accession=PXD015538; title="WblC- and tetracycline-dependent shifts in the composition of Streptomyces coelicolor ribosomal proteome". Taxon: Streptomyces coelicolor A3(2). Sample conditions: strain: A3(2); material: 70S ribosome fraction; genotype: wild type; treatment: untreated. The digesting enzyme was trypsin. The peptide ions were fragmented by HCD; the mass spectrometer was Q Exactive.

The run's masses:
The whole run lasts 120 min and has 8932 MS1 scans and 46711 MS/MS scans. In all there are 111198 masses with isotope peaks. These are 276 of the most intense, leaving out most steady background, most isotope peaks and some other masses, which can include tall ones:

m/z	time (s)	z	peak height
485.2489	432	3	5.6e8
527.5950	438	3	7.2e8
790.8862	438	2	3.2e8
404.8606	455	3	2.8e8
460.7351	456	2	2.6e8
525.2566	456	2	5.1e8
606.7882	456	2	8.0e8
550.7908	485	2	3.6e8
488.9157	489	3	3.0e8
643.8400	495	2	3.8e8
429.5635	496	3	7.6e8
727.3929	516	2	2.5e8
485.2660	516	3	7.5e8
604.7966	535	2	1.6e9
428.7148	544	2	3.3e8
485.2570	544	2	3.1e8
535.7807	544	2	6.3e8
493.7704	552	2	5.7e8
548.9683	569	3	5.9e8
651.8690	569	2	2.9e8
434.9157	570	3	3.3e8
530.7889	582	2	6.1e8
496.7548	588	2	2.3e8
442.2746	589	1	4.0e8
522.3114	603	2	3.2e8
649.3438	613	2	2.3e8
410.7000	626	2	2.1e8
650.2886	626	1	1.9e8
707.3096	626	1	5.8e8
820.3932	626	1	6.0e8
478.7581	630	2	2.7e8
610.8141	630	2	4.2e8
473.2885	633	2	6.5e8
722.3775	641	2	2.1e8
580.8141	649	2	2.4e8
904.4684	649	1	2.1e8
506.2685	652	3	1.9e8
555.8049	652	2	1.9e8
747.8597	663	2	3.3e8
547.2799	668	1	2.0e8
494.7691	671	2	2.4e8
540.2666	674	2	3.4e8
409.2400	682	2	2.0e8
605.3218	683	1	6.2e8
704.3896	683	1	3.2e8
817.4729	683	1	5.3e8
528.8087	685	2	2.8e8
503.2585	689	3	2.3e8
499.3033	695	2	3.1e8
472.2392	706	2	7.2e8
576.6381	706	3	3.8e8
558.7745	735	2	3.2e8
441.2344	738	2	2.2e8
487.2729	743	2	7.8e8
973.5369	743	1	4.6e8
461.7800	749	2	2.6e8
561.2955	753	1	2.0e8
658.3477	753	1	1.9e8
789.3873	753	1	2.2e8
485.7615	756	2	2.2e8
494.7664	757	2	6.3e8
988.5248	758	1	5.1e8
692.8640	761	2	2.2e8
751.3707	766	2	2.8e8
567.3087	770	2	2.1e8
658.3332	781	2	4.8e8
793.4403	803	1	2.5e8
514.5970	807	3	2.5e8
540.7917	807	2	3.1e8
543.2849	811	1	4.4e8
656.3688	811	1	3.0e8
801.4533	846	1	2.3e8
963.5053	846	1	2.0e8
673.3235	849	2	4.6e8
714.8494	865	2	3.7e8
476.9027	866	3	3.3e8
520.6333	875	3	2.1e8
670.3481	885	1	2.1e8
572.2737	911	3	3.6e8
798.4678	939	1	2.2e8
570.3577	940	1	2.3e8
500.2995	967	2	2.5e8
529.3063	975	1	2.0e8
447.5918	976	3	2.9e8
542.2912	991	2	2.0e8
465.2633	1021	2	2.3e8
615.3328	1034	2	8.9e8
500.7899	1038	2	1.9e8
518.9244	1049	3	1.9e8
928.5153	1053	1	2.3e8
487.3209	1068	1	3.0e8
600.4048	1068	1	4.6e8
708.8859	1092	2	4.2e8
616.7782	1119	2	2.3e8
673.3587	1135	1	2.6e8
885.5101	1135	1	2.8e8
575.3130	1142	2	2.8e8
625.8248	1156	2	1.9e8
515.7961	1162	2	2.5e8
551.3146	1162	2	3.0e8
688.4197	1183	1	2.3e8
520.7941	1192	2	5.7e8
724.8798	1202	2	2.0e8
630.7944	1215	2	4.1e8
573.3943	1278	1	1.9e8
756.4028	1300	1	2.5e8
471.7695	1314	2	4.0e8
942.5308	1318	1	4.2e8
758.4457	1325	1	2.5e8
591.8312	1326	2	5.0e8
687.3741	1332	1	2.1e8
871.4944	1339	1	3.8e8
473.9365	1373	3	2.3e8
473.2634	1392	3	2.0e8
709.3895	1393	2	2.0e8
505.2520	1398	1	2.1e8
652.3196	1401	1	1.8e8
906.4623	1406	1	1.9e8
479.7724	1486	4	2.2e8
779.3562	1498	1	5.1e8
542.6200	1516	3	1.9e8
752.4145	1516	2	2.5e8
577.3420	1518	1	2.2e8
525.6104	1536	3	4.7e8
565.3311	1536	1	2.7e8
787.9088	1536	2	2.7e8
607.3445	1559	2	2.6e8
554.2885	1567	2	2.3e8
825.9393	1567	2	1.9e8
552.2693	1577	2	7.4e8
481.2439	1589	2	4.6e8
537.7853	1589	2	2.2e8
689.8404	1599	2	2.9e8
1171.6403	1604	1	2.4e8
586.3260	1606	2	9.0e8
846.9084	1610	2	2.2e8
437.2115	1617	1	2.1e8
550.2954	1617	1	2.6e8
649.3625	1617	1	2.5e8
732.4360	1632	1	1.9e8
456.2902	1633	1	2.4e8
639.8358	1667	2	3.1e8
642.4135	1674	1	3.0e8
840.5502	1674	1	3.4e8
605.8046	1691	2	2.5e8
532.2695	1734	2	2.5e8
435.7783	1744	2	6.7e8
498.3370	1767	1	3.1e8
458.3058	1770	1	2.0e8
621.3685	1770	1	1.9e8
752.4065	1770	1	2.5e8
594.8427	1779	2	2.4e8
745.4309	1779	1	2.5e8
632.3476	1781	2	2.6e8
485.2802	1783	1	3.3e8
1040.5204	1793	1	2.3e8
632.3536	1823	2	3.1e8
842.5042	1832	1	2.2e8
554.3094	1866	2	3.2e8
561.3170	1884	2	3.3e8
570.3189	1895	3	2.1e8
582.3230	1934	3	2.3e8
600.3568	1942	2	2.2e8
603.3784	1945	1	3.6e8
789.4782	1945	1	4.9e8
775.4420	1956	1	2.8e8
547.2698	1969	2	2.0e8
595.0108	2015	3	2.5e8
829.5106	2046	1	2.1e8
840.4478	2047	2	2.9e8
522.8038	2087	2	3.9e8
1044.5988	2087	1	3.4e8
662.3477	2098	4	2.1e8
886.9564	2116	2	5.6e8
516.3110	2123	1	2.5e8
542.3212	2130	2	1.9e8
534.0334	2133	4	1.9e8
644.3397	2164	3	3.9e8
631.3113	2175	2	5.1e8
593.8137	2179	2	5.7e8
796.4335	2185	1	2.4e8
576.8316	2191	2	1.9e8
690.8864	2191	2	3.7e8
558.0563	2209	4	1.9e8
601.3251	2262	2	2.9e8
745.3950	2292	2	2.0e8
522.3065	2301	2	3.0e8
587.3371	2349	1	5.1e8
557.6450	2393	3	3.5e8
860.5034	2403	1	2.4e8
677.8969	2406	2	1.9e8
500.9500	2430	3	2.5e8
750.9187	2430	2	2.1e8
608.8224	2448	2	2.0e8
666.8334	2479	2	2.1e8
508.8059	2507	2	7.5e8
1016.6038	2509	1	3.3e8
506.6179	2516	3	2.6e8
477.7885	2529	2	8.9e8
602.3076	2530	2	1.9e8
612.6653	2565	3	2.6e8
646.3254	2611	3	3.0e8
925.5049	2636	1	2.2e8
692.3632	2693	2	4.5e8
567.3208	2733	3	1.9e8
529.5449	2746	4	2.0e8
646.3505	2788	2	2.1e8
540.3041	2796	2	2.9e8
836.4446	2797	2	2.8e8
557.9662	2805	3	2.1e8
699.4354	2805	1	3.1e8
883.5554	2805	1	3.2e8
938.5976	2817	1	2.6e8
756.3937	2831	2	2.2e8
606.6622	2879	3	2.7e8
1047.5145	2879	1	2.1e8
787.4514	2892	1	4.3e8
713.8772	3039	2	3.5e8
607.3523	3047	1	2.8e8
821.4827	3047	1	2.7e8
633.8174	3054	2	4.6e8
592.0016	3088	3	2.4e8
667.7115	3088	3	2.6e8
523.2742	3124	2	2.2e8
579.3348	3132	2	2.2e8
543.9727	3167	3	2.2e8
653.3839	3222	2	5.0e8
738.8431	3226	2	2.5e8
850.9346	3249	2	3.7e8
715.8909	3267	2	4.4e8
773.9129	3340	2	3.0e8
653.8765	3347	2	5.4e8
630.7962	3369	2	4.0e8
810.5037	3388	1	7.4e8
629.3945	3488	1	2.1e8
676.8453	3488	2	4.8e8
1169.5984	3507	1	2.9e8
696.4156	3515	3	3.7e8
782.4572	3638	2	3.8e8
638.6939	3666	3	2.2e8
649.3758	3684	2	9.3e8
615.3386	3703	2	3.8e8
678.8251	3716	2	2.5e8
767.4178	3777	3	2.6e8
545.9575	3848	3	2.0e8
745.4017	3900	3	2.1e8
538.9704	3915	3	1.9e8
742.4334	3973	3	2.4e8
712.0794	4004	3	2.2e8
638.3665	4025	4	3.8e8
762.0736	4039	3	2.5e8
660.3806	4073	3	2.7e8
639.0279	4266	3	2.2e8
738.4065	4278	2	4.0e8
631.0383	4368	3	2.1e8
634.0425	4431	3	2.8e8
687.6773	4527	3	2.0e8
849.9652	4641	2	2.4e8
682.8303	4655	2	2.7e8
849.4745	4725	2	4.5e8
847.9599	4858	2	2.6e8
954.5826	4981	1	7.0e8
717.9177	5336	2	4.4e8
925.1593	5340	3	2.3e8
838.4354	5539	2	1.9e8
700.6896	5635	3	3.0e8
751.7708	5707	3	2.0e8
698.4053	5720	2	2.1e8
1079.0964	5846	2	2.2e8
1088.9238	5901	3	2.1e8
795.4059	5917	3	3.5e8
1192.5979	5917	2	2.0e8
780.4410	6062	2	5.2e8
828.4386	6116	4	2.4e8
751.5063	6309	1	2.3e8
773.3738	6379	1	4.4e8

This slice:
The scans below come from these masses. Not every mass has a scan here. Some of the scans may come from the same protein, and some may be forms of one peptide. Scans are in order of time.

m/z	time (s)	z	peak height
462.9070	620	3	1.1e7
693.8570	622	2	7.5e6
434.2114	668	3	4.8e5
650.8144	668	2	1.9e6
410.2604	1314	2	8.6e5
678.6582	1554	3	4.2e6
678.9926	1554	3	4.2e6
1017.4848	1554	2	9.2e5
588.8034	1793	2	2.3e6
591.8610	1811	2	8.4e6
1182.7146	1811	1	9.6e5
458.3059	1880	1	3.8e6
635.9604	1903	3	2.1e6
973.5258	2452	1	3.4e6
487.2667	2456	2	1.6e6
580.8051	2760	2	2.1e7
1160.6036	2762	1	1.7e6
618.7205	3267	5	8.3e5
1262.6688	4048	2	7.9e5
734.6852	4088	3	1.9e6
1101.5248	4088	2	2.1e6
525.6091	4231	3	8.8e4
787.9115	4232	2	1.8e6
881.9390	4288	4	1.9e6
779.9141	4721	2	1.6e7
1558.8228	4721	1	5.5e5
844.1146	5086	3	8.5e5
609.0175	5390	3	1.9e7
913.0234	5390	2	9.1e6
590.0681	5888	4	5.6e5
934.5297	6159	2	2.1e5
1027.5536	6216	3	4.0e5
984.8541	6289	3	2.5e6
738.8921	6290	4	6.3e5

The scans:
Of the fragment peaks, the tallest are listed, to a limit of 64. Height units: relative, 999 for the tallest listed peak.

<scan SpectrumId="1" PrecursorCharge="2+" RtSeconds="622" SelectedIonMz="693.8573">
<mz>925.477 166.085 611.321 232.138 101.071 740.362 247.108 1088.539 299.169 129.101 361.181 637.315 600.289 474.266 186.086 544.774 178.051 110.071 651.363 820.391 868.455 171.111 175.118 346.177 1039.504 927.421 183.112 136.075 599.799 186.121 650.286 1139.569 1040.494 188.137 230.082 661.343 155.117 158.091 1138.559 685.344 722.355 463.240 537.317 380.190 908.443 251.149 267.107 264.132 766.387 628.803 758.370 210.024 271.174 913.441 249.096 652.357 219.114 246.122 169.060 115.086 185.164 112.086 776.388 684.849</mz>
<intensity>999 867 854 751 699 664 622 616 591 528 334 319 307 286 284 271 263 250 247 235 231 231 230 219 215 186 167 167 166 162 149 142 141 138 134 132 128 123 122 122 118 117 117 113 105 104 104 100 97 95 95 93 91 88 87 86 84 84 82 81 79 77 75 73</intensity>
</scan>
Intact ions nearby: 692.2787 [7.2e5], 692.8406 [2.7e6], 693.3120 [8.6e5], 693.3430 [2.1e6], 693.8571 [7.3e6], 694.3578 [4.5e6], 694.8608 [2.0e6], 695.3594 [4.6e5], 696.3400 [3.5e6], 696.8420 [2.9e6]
Hits:
* LGQYGKEHLEGR (prob. 99%)
Peak assignments:
- 925.477: y8
- 611.321: y5
- 232.138: y2
- 101.071: imm(Q)
- 740.362: y6
- 1088.539: y9
- 299.169: b3
- 361.181: y3
- 637.315: y11 2+
- 600.289: y10-NH3 2+
- 474.266: y4
- 186.086: internal GQ
- 544.774: y9 2+
- 110.071: imm(H)
- 868.455: y7
- 171.111: b2
- 175.118: y1
- 136.075: imm(Y)
- 599.799: y10-H2O 2+
- 186.121: internal GK
- 158.091: y1-NH3
- 685.344: p-NH3 2+
- 722.355: y6-H2O
- 463.240: y8 2+
- 380.190: internal EHL
- 908.443: y8-NH3
- 251.149: internal HL
- 267.107: internal EH
- 628.803: y11-NH3 2+
- 758.370: b7-H2O
- 271.174: a3
- 913.441: b8
- 249.096: internal EH-H2O
- 112.086: imm(R-NH3)
- 776.388: b7
- 684.849: p-H2O 2+

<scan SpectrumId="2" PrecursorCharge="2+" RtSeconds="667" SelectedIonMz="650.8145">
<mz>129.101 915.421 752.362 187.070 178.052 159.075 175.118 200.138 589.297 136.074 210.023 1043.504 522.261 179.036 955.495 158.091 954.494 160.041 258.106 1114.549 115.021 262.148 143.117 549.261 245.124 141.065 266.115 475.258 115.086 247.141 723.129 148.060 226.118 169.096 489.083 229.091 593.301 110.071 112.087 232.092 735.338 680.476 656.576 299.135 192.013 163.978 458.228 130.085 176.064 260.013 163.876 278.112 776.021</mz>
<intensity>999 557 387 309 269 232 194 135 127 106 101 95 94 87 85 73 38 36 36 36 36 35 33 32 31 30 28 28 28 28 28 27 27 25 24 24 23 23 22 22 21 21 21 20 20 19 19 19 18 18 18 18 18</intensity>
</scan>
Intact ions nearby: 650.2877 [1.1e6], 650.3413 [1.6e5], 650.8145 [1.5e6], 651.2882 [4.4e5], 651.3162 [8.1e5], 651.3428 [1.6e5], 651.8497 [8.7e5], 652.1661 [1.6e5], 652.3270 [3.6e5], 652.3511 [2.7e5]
Hits:
* DAAKYYNNVSR (prob. 99%)
Peak assignments:
- 915.421: y7
- 752.362: y6
- 187.070: b2
- 159.075: a2
- 175.118: y1
- 200.138: internal AK
- 589.297: y5
- 136.074: imm(Y)
- 522.261: y8 2+
- 158.091: y1-NH3
- 258.106: b3
- 1114.549: y9
- 262.148: y2
- 549.261: b5
- 245.124: y2-NH3
- 475.258: y4
- 229.091: internal NN
- 593.301: y10 2+
- 112.087: imm(R-NH3)
- 735.338: y6-NH3
- 458.228: y4-NH3
- 278.112: internal YN

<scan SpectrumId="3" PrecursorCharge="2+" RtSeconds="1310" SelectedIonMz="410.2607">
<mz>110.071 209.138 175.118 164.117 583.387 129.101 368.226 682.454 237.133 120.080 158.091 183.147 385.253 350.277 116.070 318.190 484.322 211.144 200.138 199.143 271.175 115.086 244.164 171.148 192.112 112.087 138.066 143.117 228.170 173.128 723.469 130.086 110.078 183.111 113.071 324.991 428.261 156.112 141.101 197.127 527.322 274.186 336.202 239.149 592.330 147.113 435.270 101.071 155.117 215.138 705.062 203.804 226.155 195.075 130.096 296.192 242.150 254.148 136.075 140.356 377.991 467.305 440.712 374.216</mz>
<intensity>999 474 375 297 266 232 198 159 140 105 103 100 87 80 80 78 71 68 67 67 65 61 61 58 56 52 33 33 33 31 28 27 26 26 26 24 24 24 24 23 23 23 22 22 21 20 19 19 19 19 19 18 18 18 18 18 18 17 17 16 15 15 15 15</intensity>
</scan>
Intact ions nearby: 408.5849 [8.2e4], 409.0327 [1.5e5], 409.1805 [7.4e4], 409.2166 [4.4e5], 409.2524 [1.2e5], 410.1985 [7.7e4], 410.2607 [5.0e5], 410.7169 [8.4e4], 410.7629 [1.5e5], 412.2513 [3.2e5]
Hits:
* HVVVPLR (prob. 99%)
Peak assignments:
- 110.071: imm(H)
- 209.138: a2
- 175.118: y1
- 583.387: y5
- 368.226: y3-NH3
- 682.454: y6
- 237.133: b2
- 158.091: y1-NH3
- 183.147: internal PL-CO
- 385.253: y3
- 318.190: b3-H2O
- 484.322: y4
- 211.144: internal PL
- 199.143: internal VV
- 271.175: y2-NH3
- 171.148: internal VV-CO
- 112.087: imm(R-NH3)
- 197.127: internal VP
- 336.202: b3
- 435.270: b4
- 296.192: internal VVP

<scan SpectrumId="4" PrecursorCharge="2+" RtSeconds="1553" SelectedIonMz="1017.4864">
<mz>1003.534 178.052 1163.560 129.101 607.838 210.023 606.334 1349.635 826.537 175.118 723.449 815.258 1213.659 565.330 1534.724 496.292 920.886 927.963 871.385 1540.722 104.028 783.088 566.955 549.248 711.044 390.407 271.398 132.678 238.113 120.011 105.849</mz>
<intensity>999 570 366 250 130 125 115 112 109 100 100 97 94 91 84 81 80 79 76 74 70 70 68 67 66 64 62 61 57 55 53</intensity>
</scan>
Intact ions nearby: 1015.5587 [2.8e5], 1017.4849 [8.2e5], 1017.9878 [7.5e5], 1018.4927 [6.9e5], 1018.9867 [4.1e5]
Hits:
* KAGNENAWC[Carbamidomethyl]PPNAQHALR (prob. 90%)
Peak assignments:
- 1003.534: y9
- 1163.560: y10
- 1349.635: y11
- 175.118: y1
- 1534.724: y13
- 496.292: y4
- 871.385: b8

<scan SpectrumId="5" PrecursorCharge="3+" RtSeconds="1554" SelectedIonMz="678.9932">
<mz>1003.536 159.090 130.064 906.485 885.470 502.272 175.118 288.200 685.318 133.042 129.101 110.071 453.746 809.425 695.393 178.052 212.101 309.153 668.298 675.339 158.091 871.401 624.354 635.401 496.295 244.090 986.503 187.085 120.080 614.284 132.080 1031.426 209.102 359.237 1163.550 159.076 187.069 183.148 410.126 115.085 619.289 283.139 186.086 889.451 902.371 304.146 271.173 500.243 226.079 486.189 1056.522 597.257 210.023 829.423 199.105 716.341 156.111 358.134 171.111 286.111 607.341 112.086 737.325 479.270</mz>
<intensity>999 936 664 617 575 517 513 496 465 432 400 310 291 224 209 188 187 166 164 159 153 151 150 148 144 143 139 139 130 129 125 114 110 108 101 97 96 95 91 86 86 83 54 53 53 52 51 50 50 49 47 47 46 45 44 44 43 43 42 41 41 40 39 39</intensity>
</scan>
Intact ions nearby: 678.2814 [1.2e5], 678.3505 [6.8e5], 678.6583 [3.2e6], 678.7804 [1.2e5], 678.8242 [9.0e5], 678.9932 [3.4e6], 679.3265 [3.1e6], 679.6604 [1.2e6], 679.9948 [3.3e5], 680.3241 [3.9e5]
Hits:
* KAGNENAWC[Carbamidomethyl]PPNAQHALR via the M+1 peak (prob. 99%)
Peak assignments:
- 1003.536: y9
- 159.090: imm(W)
- 906.485: y8
- 502.272: y9 2+
- 175.118: y1
- 288.200: y2
- 685.318: b7
- 133.042: imm(C(cam))
- 110.071: imm(H)
- 453.746: y8 2+
- 809.425: y7
- 695.393: y6
- 212.101: internal PN
- 309.153: internal PPN
- 668.298: b7-NH3
- 158.091: y1-NH3
- 871.401: b8
- 624.354: y5
- 496.295: y4
- 244.090: internal NE
- 986.503: y9-NH3
- 120.080: b3-H2O 2+
- 614.284: b6
- 1031.426: b9
- 209.102: internal HA
- 359.237: y3
- 619.289: internal PNAQHA
- 283.139: internal PNA
- 186.086: internal NA
- 889.451: y8-NH3
- 271.173: y2-NH3
- 500.243: b5
- 226.079: internal NE-H2O
- 597.257: b6-NH3
- 358.134: internal NEN
- 112.086: imm(R-NH3)
- 479.270: y4-NH3

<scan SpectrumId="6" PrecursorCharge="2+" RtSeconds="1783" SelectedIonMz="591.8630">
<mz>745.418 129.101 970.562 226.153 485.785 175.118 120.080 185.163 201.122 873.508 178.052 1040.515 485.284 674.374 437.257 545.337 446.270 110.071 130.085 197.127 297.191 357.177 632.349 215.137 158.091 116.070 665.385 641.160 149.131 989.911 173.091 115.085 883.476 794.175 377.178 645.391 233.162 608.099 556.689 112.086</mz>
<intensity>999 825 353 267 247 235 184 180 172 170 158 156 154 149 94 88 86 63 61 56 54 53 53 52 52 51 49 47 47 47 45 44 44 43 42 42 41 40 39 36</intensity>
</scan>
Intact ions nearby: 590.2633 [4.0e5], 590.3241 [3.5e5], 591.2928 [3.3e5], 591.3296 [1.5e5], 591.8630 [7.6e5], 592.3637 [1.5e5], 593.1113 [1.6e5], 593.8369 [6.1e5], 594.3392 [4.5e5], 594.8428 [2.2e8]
Hits:
* VLPKAEVLTGR (prob. 99%)
Peak assignments:
- 745.418: y7
- 970.562: y9
- 226.153: internal PK
- 485.785: y9 2+
- 175.118: y1
- 185.163: a2
- 873.508: y8
- 674.374: y6
- 437.257: y8 2+
- 545.337: y5
- 446.270: y4
- 197.127: internal LT-H2O
- 297.191: internal PKA
- 215.137: internal LT
- 158.091: y1-NH3
- 112.086: imm(R-NH3)

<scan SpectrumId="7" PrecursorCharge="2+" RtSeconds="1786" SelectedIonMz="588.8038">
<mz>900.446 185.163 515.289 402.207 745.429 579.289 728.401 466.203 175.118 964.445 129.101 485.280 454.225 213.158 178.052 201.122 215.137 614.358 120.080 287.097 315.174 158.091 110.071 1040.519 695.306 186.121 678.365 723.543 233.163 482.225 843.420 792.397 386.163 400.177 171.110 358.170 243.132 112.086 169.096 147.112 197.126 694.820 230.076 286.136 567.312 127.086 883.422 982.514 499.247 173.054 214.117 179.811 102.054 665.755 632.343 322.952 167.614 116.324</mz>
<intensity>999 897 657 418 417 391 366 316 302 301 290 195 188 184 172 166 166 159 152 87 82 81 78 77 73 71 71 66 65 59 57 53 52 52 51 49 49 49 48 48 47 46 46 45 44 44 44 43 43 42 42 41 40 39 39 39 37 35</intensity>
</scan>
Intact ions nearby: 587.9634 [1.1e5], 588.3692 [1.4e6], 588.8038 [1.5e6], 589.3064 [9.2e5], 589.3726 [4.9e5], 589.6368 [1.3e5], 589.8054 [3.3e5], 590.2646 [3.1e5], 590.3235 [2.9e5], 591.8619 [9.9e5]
Hits:
* VLGDNVISGM[Oxidation]R (prob. 99%)
Peak assignments:
- 900.446: y9-CH4SO
- 185.163: a2
- 515.289: y5-CH4SO
- 402.207: y4-CH4SO
- 579.289: y5
- 728.401: y7-CH4SO
- 466.203: y4
- 175.118: y1
- 964.445: y9
- 213.158: b2
- 614.358: y6-CH4SO
- 287.097: internal GDN
- 315.174: y3-CH4SO
- 158.091: y1-NH3
- 482.225: b5-NH3
- 792.397: y7
- 386.163: internal GDNV
- 400.177: internal LGDN
- 112.086: imm(R-NH3)
- 286.136: internal LGD
- 499.247: b5

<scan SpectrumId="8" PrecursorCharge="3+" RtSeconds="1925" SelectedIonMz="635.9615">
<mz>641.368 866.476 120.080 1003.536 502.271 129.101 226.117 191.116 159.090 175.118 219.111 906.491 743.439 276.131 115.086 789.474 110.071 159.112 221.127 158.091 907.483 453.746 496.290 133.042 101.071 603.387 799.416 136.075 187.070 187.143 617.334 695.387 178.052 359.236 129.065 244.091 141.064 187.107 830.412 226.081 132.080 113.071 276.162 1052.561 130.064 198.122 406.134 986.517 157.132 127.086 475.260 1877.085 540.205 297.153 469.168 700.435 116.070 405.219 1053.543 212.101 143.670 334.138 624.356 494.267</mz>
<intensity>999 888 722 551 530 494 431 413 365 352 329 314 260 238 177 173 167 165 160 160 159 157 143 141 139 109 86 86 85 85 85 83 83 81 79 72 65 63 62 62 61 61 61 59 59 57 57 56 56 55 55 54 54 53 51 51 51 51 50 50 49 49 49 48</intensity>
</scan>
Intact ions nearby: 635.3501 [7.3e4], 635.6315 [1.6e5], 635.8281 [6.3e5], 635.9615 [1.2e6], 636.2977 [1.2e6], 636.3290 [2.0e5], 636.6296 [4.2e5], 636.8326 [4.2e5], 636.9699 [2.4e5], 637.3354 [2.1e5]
Against scan 4, this peptide measures about 128.10 Da lighter. Shared peaks include that scan's y1, y4 and y9.
Hits:
* AGNENAWC[Carbamidomethyl]PPNAQHALR (prob. 99%)
Peak assignments:
- 1003.536: y9
- 502.271: y9 2+
- 159.090: imm(W)
- 175.118: y1
- 906.491: y8
- 110.071: imm(H)
- 158.091: y1-NH3
- 453.746: y8 2+
- 496.290: y4
- 133.042: imm(C(cam))
- 101.071: a2
- 695.387: y6
- 359.236: y3
- 129.065: b2
- 226.081: b3-NH3
- 986.517: y9-NH3
- 540.205: b6-NH3
- 469.168: b5-NH3
- 405.219: y7 2+
- 624.356: y5

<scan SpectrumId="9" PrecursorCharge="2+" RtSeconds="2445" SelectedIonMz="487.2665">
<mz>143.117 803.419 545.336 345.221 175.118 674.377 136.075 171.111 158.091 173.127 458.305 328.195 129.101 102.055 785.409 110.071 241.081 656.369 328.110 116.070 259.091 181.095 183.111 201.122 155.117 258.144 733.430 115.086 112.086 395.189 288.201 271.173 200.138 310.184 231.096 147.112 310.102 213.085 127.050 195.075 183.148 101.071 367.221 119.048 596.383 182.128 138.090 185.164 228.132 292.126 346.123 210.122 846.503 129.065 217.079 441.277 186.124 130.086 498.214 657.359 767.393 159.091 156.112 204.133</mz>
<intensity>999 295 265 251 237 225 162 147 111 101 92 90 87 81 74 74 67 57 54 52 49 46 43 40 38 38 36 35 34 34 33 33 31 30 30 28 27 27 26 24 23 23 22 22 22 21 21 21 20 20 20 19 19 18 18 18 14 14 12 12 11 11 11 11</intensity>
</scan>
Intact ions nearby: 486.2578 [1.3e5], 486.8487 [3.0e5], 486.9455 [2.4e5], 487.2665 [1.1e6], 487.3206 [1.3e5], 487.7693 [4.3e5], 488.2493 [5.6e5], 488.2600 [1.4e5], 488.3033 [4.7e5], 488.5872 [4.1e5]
Hits:
* GIEESIGLR (prob. 99%)
Peak assignments:
- 143.117: a2
- 803.419: y7
- 545.336: y5
- 345.221: y3
- 175.118: y1
- 674.377: y6
- 171.111: b2
- 158.091: y1-NH3
- 173.127: internal SI-CO
- 458.305: y4
- 328.195: y3-NH3
- 102.055: imm(E)
- 785.409: y7-H2O
- 241.081: internal EE-H2O
- 656.369: y6-H2O
- 328.110: internal EES-H2O
- 259.091: internal EE
- 183.111: internal SI-H2O
- 201.122: internal SI
- 258.144: internal SIG
- 112.086: imm(R-NH3)
- 288.201: y2
- 271.173: y2-NH3
- 231.096: internal EE-CO
- 346.123: internal EES
- 217.079: internal ES
- 441.277: y4-NH3
- 498.214: b5-H2O

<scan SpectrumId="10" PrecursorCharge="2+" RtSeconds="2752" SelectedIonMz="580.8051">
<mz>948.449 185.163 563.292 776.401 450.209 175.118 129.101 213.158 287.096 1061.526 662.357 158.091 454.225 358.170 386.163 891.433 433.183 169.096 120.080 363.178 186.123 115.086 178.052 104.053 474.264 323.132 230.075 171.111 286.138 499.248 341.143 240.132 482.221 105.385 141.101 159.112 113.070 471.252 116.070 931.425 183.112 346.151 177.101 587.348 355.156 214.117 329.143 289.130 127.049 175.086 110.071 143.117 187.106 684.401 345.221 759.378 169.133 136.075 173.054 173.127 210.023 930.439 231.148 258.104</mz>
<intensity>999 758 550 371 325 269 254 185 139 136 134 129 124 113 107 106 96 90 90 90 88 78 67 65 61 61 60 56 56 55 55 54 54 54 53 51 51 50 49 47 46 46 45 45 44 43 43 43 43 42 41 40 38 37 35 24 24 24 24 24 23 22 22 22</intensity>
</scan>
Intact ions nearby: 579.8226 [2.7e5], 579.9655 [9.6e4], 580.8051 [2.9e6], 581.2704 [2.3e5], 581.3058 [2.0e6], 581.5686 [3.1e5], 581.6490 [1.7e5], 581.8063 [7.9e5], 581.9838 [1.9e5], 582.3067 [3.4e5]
Compared with scan 7, this peptide measures about 16.00 Da lighter. The peaks in common include that scan's b2, b5 and y1. Moved by the same mass: that scan's y4 to 450.209, y5 to 563.292, y7 to 776.401, y9 to 948.449.
Hits:
* VLGDNVISGMR (prob. 99%)
Peak assignments:
- 948.449: y9
- 185.163: a2
- 563.292: y5
- 776.401: y7
- 450.209: y4
- 175.118: y1
- 213.158: b2
- 287.096: internal GDN
- 1061.526: y10
- 662.357: y6
- 158.091: y1-NH3
- 386.163: internal GDNV
- 891.433: y8
- 433.183: y4-NH3
- 363.178: y3
- 186.123: internal NV-CO
- 104.053: imm(M)
- 230.075: internal DN
- 171.111: internal LG
- 286.138: internal LGD
- 499.248: b5
- 482.221: b5-NH3
- 471.252: a5
- 931.425: y9-NH3
- 346.151: y3-NH3
- 214.117: internal NV
- 329.143: internal DNV
- 289.130: y2-NH3
- 143.117: internal LG-CO
- 759.378: y7-NH3
- 173.054: internal GD
- 930.439: y9-H2O

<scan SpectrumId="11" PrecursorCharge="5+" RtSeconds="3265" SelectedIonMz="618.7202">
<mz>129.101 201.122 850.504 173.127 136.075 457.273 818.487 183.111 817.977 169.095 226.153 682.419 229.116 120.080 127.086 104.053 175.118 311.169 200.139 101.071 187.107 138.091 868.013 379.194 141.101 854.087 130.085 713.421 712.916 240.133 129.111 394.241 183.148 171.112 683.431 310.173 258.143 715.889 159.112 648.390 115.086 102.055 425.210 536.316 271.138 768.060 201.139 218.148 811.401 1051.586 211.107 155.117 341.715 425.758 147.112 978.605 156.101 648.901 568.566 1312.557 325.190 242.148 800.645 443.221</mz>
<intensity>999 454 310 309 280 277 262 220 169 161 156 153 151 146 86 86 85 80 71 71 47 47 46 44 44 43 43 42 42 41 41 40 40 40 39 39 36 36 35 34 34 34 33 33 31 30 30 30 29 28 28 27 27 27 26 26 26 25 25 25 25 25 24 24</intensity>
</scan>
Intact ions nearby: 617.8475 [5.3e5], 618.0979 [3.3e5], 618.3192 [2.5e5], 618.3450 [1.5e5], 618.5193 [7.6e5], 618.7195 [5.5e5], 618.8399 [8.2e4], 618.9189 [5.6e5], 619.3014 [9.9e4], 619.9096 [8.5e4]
Hits:
* EVVSLGAMETPREEFYEAAKPAPKPAAAK via the M+2 peak (prob. 90%)
Peak assignments:
- 129.101: y1-H2O
- 201.122: a2
- 850.504: y9
- 136.075: imm(Y)
- 457.273: y5
- 682.419: y7
- 229.116: b2
- 120.080: imm(F)
- 104.053: imm(M)
- 311.169: internal PAAA
- 200.139: y2-H2O
- 854.087: y24 3+
- 130.085: y1-NH3
- 240.133: internal PAA
- 129.111: imm(R)
- 394.241: internal KPAP
- 310.173: b3-H2O
- 258.143: internal SLG
- 102.055: a1
- 536.316: internal PKPAAA
- 218.148: y2
- 811.401: y22 3+
- 211.107: b2-H2O
- 341.715: y7 2+
- 425.758: y9 2+
- 147.112: y1
- 978.605: y10
- 242.148: internal LGA

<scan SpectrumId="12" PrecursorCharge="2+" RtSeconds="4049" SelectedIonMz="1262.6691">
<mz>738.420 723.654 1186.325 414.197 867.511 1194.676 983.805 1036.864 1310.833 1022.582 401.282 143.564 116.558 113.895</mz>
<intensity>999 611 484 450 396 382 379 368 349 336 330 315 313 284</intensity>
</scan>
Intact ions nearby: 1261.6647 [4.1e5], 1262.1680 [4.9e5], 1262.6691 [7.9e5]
Hits:
* NGLEVDSNTIVWTAGVKPNPALAR via the M+2 peak (prob. 60%)
Peak assignments:
- 738.420: y7
- 414.197: b4
- 1194.676: y12

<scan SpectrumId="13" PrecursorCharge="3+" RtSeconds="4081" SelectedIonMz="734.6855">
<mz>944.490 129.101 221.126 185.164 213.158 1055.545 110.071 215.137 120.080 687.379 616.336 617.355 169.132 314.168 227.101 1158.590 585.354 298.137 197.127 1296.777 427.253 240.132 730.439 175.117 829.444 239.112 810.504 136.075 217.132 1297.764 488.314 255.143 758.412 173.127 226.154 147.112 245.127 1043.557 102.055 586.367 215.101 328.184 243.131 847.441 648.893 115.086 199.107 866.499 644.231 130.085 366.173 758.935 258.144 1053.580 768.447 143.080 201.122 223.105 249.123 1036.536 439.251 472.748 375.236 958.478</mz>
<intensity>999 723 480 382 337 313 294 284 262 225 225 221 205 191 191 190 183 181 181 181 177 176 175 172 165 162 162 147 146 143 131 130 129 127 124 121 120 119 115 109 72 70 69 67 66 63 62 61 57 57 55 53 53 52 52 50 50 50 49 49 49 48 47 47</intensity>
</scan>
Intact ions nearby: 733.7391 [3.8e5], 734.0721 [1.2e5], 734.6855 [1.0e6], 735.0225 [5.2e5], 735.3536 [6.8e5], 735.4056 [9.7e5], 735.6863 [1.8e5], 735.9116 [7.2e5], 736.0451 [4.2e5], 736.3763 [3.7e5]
Hits:
* SYM[Oxidation]TYQPFLPEAAAGSISPR (prob. 90%)
Peak assignments:
- 1055.545: y11
- 120.080: imm(F)
- 687.379: y7
- 616.336: y6
- 175.117: y1
- 829.444: y9
- 136.075: imm(Y)
- 255.143: y2-NH3
- 758.412: y8
- 102.055: imm(E)
- 644.231: b5-H2O
- 223.105: a2
- 958.478: y10

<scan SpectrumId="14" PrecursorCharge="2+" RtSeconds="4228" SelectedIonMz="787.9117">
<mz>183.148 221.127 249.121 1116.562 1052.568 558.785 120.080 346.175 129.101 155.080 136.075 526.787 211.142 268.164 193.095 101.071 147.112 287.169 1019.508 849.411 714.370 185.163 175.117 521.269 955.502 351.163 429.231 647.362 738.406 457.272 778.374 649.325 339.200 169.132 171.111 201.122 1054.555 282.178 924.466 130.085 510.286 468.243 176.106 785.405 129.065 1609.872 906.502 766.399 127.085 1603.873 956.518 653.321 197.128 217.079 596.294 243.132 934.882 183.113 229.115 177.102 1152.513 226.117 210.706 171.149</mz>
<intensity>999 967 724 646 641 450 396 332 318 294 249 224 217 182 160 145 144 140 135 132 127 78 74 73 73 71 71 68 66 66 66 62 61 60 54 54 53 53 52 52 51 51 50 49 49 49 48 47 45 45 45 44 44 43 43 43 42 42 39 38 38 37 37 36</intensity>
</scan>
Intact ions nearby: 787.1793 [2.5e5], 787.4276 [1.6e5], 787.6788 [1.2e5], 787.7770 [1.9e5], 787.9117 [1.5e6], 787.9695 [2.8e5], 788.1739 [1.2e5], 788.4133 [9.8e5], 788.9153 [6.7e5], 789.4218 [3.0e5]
Hits:
* TFPIPGLAEQGIGM[Oxidation]K (prob. 99%)
Peak assignments:
- 183.148: internal PI-CO
- 221.127: a2
- 249.121: b2
- 1116.562: y11
- 1052.568: y11-CH4SO
- 558.785: y11 2+
- 120.080: imm(F)
- 346.175: b3
- 129.101: y1-H2O
- 155.080: internal PG
- 526.787: y11-CH4SO 2+
- 211.142: internal PI
- 268.164: internal IPG
- 101.071: imm(Q)
- 147.112: y1
- 287.169: y3-CH4SO
- 1019.508: y10
- 849.411: y8
- 714.370: y7-CH4SO
- 521.269: y5
- 351.163: y3
- 457.272: y5-CH4SO
- 778.374: y7
- 649.325: y6
- 339.200: internal PGLA
- 171.111: internal GL
- 1054.555: b10
- 130.085: y1-NH3
- 468.243: internal PGLAE
- 785.405: y8-CH4SO
- 127.085: internal PG-CO

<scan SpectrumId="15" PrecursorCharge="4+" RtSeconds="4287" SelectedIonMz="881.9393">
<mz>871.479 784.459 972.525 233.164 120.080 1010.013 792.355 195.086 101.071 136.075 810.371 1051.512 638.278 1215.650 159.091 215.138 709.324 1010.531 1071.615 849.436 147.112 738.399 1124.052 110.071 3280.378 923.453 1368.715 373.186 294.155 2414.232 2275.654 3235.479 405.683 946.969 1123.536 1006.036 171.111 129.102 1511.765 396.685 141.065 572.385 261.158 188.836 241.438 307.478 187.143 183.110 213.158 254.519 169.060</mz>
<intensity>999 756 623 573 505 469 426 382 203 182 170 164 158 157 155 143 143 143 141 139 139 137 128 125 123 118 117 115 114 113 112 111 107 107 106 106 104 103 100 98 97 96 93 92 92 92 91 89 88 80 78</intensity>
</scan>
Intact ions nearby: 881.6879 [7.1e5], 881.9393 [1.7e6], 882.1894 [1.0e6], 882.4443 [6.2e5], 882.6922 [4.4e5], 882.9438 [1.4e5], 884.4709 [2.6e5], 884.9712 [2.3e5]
Hits:
* GHVDTQATLQVQGTDYIWAAGDN[Deamidated]AQVPDLVGRK (prob. 65%)
* GHVDTQATLQVQGTDYIWAAGDNAQ[Deamidated]VPDLVGRK (prob. 20%)
Peak assignments, assuming the first:
- 784.459: y7
- 792.355: b8-H2O
- 195.086: b2
- 101.071: imm(Q)
- 136.075: imm(Y)
- 810.371: b8
- 1051.512: b10
- 638.278: b6
- 159.091: imm(W)
- 709.324: b7
- 849.436: y16 2+
- 147.112: y1
- 1124.052: y21 2+
- 110.071: imm(H)
- 923.453: b9
- 294.155: b3
- 405.683: b8 2+
- 129.102: y1-H2O
- 1511.765: y15
- 396.685: b8-H2O 2+
- 572.385: y5

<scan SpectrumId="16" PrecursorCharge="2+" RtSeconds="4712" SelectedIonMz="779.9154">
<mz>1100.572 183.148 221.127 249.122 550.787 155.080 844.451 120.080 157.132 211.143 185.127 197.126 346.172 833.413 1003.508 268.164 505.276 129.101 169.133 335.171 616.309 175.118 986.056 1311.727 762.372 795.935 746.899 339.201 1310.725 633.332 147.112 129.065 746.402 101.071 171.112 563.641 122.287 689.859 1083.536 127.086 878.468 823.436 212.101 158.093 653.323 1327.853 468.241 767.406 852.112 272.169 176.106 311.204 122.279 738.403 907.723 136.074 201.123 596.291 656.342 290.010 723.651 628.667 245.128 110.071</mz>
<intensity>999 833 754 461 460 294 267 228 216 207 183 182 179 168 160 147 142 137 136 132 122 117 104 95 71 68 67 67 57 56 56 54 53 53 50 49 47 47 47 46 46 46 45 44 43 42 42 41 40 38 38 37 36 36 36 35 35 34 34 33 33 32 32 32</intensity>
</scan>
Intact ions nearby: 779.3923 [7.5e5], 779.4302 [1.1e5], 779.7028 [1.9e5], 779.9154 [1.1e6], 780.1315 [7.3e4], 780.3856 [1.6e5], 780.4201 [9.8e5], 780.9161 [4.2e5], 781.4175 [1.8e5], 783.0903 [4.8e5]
Relative to scan 14, this peptide measures about 15.99 Da lighter. The peaks in common include that scan's b2, b3 and y1. Shifted by that mass: scan 14's y3 to 335.171, y5 to 505.276, y6 to 633.332, y7 to 762.372, y8 to 833.413.
Hits:
* TFPIPGLAEQGIGMK (prob. 99%)
Peak assignments:
- 1100.572: y11
- 183.148: internal PI-CO
- 221.127: a2
- 249.122: b2
- 550.787: y11 2+
- 155.080: internal PG
- 120.080: imm(F)
- 157.132: internal LA-CO
- 211.143: internal PI
- 185.127: internal LA
- 346.172: b3
- 833.413: y8
- 1003.508: y10
- 268.164: internal IPG
- 505.276: y5
- 129.101: y1-H2O
- 335.171: y3
- 616.309: y6-NH3
- 762.372: y7
- 339.201: internal PGLA
- 633.332: y6
- 147.112: y1
- 101.071: imm(Q)
- 171.112: internal GL
- 1083.536: y11-NH3
- 127.086: internal PG-CO
- 468.241: internal PGLAE
- 245.128: internal FP

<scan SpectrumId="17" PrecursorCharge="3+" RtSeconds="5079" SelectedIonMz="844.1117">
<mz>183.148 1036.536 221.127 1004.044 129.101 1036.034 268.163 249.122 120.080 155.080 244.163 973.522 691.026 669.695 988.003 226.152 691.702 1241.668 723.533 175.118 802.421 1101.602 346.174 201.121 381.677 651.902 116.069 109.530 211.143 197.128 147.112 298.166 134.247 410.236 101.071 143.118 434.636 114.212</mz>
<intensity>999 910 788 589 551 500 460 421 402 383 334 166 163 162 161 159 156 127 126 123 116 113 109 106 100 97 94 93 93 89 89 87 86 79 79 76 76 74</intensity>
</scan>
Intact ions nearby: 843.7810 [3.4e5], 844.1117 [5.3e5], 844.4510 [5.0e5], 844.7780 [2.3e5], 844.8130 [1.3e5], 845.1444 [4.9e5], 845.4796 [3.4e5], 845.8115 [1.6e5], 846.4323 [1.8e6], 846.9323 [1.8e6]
Hits:
* TFPIPGLAEQGIGM[Oxidation]KGIEESIGLR via the M+1 peak (prob. 80%)
* TFPIPGLAEQ[Deamidated]GIGM[Oxidation]KGIEESIGLR (prob. 5%)
Peak assignments, assuming the first:
- 1036.536: b10-H2O
- 221.127: a2
- 1004.044: y20-CH4SO 2+
- 1036.034: y20 2+
- 268.163: internal IPG
- 249.122: b2
- 120.080: imm(F)
- 973.522: y9
- 1241.668: y12-CH4SO
- 175.118: y1
- 802.421: y15 2+
- 346.174: b3
- 101.071: imm(Q)

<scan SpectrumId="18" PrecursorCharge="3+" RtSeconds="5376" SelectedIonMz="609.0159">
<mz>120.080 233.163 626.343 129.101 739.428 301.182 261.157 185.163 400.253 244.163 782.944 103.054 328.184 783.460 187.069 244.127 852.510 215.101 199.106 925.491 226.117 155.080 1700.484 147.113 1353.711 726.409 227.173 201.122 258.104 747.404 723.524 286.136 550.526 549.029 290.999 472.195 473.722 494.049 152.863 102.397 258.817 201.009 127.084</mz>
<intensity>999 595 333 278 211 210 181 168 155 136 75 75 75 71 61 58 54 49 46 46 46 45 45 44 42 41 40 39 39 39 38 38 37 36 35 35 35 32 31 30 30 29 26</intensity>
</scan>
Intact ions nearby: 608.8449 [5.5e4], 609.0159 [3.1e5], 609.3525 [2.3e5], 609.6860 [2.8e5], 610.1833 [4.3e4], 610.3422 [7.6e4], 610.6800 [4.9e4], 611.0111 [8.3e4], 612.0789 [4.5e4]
Hits:
* FILVDAADKILPEVGPK (prob. 99%)
Peak assignments:
- 120.080: imm(F)
- 233.163: a2
- 626.343: y6
- 129.101: y1-H2O
- 739.428: y7
- 301.182: y3
- 261.157: b2
- 400.253: y4
- 244.163: y2
- 782.944: y15 2+
- 328.184: internal LVD
- 187.069: internal DA
- 244.127: internal DK
- 852.510: y8
- 215.101: internal VD
- 155.080: internal GP
- 147.113: y1
- 726.409: y14 2+
- 227.173: internal IL
- 258.104: internal DAA
- 286.136: internal VDA
- 127.084: internal GP-CO

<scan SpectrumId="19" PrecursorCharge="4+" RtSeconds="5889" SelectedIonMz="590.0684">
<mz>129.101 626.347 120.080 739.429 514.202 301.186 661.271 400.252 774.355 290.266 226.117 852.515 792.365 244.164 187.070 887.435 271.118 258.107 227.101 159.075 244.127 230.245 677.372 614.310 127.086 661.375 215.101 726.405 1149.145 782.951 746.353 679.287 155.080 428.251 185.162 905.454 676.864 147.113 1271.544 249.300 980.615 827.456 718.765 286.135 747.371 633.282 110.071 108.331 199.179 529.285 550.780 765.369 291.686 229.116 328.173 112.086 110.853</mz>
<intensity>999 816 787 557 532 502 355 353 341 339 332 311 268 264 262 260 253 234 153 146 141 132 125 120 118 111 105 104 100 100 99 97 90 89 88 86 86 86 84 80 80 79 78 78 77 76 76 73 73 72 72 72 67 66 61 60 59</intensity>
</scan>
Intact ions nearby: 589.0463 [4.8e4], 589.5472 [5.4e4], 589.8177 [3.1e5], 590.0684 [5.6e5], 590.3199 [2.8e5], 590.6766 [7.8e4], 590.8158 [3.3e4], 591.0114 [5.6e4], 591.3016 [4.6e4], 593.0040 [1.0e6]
Hits:
* EDMRFILVDAADKILPEVGPK via the M+1 peak (prob. 99%)
Peak assignments:
- 129.101: y1-H2O
- 626.347: y6
- 120.080: imm(F)
- 739.429: y7
- 514.202: b4-H2O
- 301.186: y3
- 661.271: b5-H2O
- 400.252: y4
- 774.355: b6-H2O
- 852.515: y8
- 792.365: b6
- 244.164: y2
- 187.070: internal DA
- 887.435: b7-H2O
- 258.107: internal DAA
- 227.101: internal PE
- 159.075: internal DA-CO
- 244.127: internal DK
- 677.372: y13 2+ iso1
- 127.086: internal GP-CO
- 215.101: internal VD
- 726.405: y14 2+
- 782.951: y15 2+
- 679.287: b5
- 155.080: internal GP
- 428.251: internal ADKI
- 905.454: b7
- 676.864: y13 2+
- 147.113: y1
- 980.615: y9
- 229.116: internal EV
- 112.086: imm(R-NH3)

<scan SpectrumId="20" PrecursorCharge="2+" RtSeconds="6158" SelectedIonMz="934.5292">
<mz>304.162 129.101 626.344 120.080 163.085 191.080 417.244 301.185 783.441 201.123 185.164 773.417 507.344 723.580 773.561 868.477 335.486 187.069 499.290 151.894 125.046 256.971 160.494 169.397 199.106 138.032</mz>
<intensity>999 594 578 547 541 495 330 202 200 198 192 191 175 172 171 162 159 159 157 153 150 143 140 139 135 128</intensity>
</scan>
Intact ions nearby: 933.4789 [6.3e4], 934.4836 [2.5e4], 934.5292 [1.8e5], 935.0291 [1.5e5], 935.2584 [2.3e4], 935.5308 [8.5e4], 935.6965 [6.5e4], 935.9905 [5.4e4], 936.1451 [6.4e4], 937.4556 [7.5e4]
Hits:
* [Carbamyl]-FILVDAADKILPEVGPK (prob. 40%)
Peak assignments:
- 304.162: b2
- 129.101: y1-H2O
- 626.344: y6
- 120.080: imm(F)
- 163.085: a1
- 191.080: b1
- 417.244: b3
- 301.185: y3
- 773.417: b7
- 187.069: internal DA

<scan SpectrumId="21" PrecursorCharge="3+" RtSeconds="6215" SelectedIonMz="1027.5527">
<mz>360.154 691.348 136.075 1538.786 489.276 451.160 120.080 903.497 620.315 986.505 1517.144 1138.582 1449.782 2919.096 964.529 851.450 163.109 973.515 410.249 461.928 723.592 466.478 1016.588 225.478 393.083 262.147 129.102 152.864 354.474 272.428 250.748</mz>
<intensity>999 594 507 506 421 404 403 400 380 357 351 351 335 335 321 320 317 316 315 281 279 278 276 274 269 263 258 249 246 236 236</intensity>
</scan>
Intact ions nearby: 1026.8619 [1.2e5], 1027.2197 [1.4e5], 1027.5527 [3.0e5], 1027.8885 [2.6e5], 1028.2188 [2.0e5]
Hits:
* KVATVAPLVGEAYELPFDYLVIAMGAVSR via the M+1 peak (prob. 90%)
Peak assignments:
- 360.154: internal PFD
- 691.348: y7
- 136.075: imm(Y)
- 1538.786: y14
- 489.276: y5
- 120.080: imm(F)
- 903.497: y9
- 620.315: y6
- 1138.582: b21 2+
- 1016.588: y10
- 262.147: y2

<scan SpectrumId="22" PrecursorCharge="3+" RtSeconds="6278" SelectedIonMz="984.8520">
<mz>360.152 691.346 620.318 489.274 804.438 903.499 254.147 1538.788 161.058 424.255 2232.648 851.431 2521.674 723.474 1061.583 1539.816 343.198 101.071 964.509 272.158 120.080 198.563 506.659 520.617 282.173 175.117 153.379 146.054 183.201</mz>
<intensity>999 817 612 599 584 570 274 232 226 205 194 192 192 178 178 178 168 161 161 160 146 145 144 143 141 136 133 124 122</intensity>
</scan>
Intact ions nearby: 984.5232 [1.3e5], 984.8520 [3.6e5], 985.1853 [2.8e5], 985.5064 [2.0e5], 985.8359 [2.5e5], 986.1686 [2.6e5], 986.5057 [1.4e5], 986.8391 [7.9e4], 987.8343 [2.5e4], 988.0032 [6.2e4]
Hits:
* VATVAPLVGEAYELPFDYLVIAMGAVSR via the M+1 peak (prob. 90%)
Peak assignments:
- 360.152: internal PFD
- 691.346: y7
- 620.318: y6
- 489.274: y5
- 804.438: y8
- 903.499: y9
- 254.147: b3-H2O
- 1538.788: y14
- 424.255: b5-H2O
- 272.158: b3
- 120.080: imm(F)
- 175.117: y1

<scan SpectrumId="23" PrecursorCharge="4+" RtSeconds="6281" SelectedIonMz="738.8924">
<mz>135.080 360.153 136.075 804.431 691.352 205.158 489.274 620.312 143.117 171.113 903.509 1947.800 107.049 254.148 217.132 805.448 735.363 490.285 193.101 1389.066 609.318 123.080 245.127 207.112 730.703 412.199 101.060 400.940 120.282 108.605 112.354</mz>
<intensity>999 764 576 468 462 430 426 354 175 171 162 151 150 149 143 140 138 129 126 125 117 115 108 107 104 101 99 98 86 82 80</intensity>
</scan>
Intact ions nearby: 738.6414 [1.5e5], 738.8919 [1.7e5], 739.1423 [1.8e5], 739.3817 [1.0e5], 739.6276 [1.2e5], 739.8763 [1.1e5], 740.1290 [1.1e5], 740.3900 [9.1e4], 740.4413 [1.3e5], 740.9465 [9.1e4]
Hits:
* VATVAPLVGEAYELPFDYLVIAMGAVSR via the M+1 peak (prob. 60%)
Peak assignments:
- 360.153: internal PFD
- 136.075: imm(Y)
- 804.431: y8
- 691.352: y7
- 489.274: y5
- 620.312: y6
- 143.117: a2
- 171.113: b2
- 903.509: y9
- 254.148: b3-H2O
- 735.363: internal PFDYLV
- 245.127: y2-NH3

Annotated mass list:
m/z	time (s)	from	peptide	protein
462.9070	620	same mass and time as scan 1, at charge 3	LGQYGKEHLEGR	Oxidoreductase (Q8CJX7)
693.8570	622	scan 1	LGQYGKEHLEGR	Oxidoreductase (Q8CJX7)
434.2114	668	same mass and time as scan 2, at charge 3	DAAKYYNNVSR	Oxidoreductase (Q8CJX7)
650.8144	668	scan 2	DAAKYYNNVSR	Oxidoreductase (Q8CJX7)
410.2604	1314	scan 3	HVVVPLR	Oxidoreductase (Q8CJX7)
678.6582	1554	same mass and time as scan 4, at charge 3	KAGNENAWC[Carbamidomethyl]PPNAQHALR	Oxidoreductase (Q8CJX7)
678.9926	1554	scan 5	KAGNENAWC[Carbamidomethyl]PPNAQHALR via the M+1 peak	Oxidoreductase (Q8CJX7)
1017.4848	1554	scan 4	KAGNENAWC[Carbamidomethyl]PPNAQHALR	Oxidoreductase (Q8CJX7)
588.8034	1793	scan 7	VLGDNVISGM[Oxidation]R	Oxidoreductase (Q8CJX7)
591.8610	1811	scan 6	VLPKAEVLTGR	Oxidoreductase (Q8CJX7)
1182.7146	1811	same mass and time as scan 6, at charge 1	VLPKAEVLTGR	Oxidoreductase (Q8CJX7)
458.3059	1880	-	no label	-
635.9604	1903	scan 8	AGNENAWC[Carbamidomethyl]PPNAQHALR	Oxidoreductase (Q8CJX7)
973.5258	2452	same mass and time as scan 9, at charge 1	GIEESIGLR	Oxidoreductase (Q8CJX7)
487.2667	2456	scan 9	GIEESIGLR	Oxidoreductase (Q8CJX7)
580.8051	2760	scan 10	VLGDNVISGMR	Oxidoreductase (Q8CJX7)
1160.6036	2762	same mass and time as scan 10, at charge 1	VLGDNVISGMR	Oxidoreductase (Q8CJX7)
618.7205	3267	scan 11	EVVSLGAMETPREEFYEAAKPAPKPAAAK via the M+2 peak	Oxidoreductase (Q8CJX7)
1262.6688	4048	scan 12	NGLEVDSNTIVWTAGVKPNPALAR via the M+2 peak (uncertain)	Oxidoreductase (Q8CJX7), if the peptide is right
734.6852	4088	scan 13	SYM[Oxidation]TYQPFLPEAAAGSISPR	Oxidoreductase (Q8CJX7)
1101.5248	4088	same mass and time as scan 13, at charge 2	SYM[Oxidation]TYQPFLPEAAAGSISPR	Oxidoreductase (Q8CJX7)
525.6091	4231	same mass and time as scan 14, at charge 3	TFPIPGLAEQGIGM[Oxidation]K	Oxidoreductase (Q8CJX7)
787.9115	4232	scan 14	TFPIPGLAEQGIGM[Oxidation]K	Oxidoreductase (Q8CJX7)
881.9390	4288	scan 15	GHVDTQATLQVQGTDYIWAAGDN[Deamidated]AQVPDLVGRK (uncertain)	Oxidoreductase (Q8CJX7)
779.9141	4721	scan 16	TFPIPGLAEQGIGMK	Oxidoreductase (Q8CJX7)
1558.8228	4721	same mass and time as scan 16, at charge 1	TFPIPGLAEQGIGMK	Oxidoreductase (Q8CJX7)
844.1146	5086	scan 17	TFPIPGLAEQGIGM[Oxidation]KGIEESIGLR via the M+1 peak (uncertain)	Oxidoreductase (Q8CJX7)
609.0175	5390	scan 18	FILVDAADKILPEVGPK	Oxidoreductase (Q8CJX7)
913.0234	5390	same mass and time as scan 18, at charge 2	FILVDAADKILPEVGPK	Oxidoreductase (Q8CJX7)
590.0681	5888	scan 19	EDMRFILVDAADKILPEVGPK via the M+1 peak	Oxidoreductase (Q8CJX7)
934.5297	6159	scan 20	[Carbamyl]-FILVDAADKILPEVGPK (only a guess)	Oxidoreductase (Q8CJX7), if the peptide is right
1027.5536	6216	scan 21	KVATVAPLVGEAYELPFDYLVIAMGAVSR via the M+1 peak	Oxidoreductase (Q8CJX7)
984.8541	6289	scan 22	VATVAPLVGEAYELPFDYLVIAMGAVSR via the M+1 peak	Oxidoreductase (Q8CJX7)
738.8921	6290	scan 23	VATVAPLVGEAYELPFDYLVIAMGAVSR via the M+1 peak (uncertain)	Oxidoreductase (Q8CJX7), if the peptide is right

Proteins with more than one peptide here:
- Scans 1, 2, 3, 4, 5, 6, 7, 8, 9, 10, 11, 13, 14, 15, 16, 17, 18, 19, 21 and 22: 17 peptides of Oxidoreductase (SCO3092, Q8CJX7). These scans cover residues 15-41, 43-53, 62-114, 161-204, 258-307, 311-321 and 396-424 of its 446 residues. Scans 12, 20 and 23 may belong here too.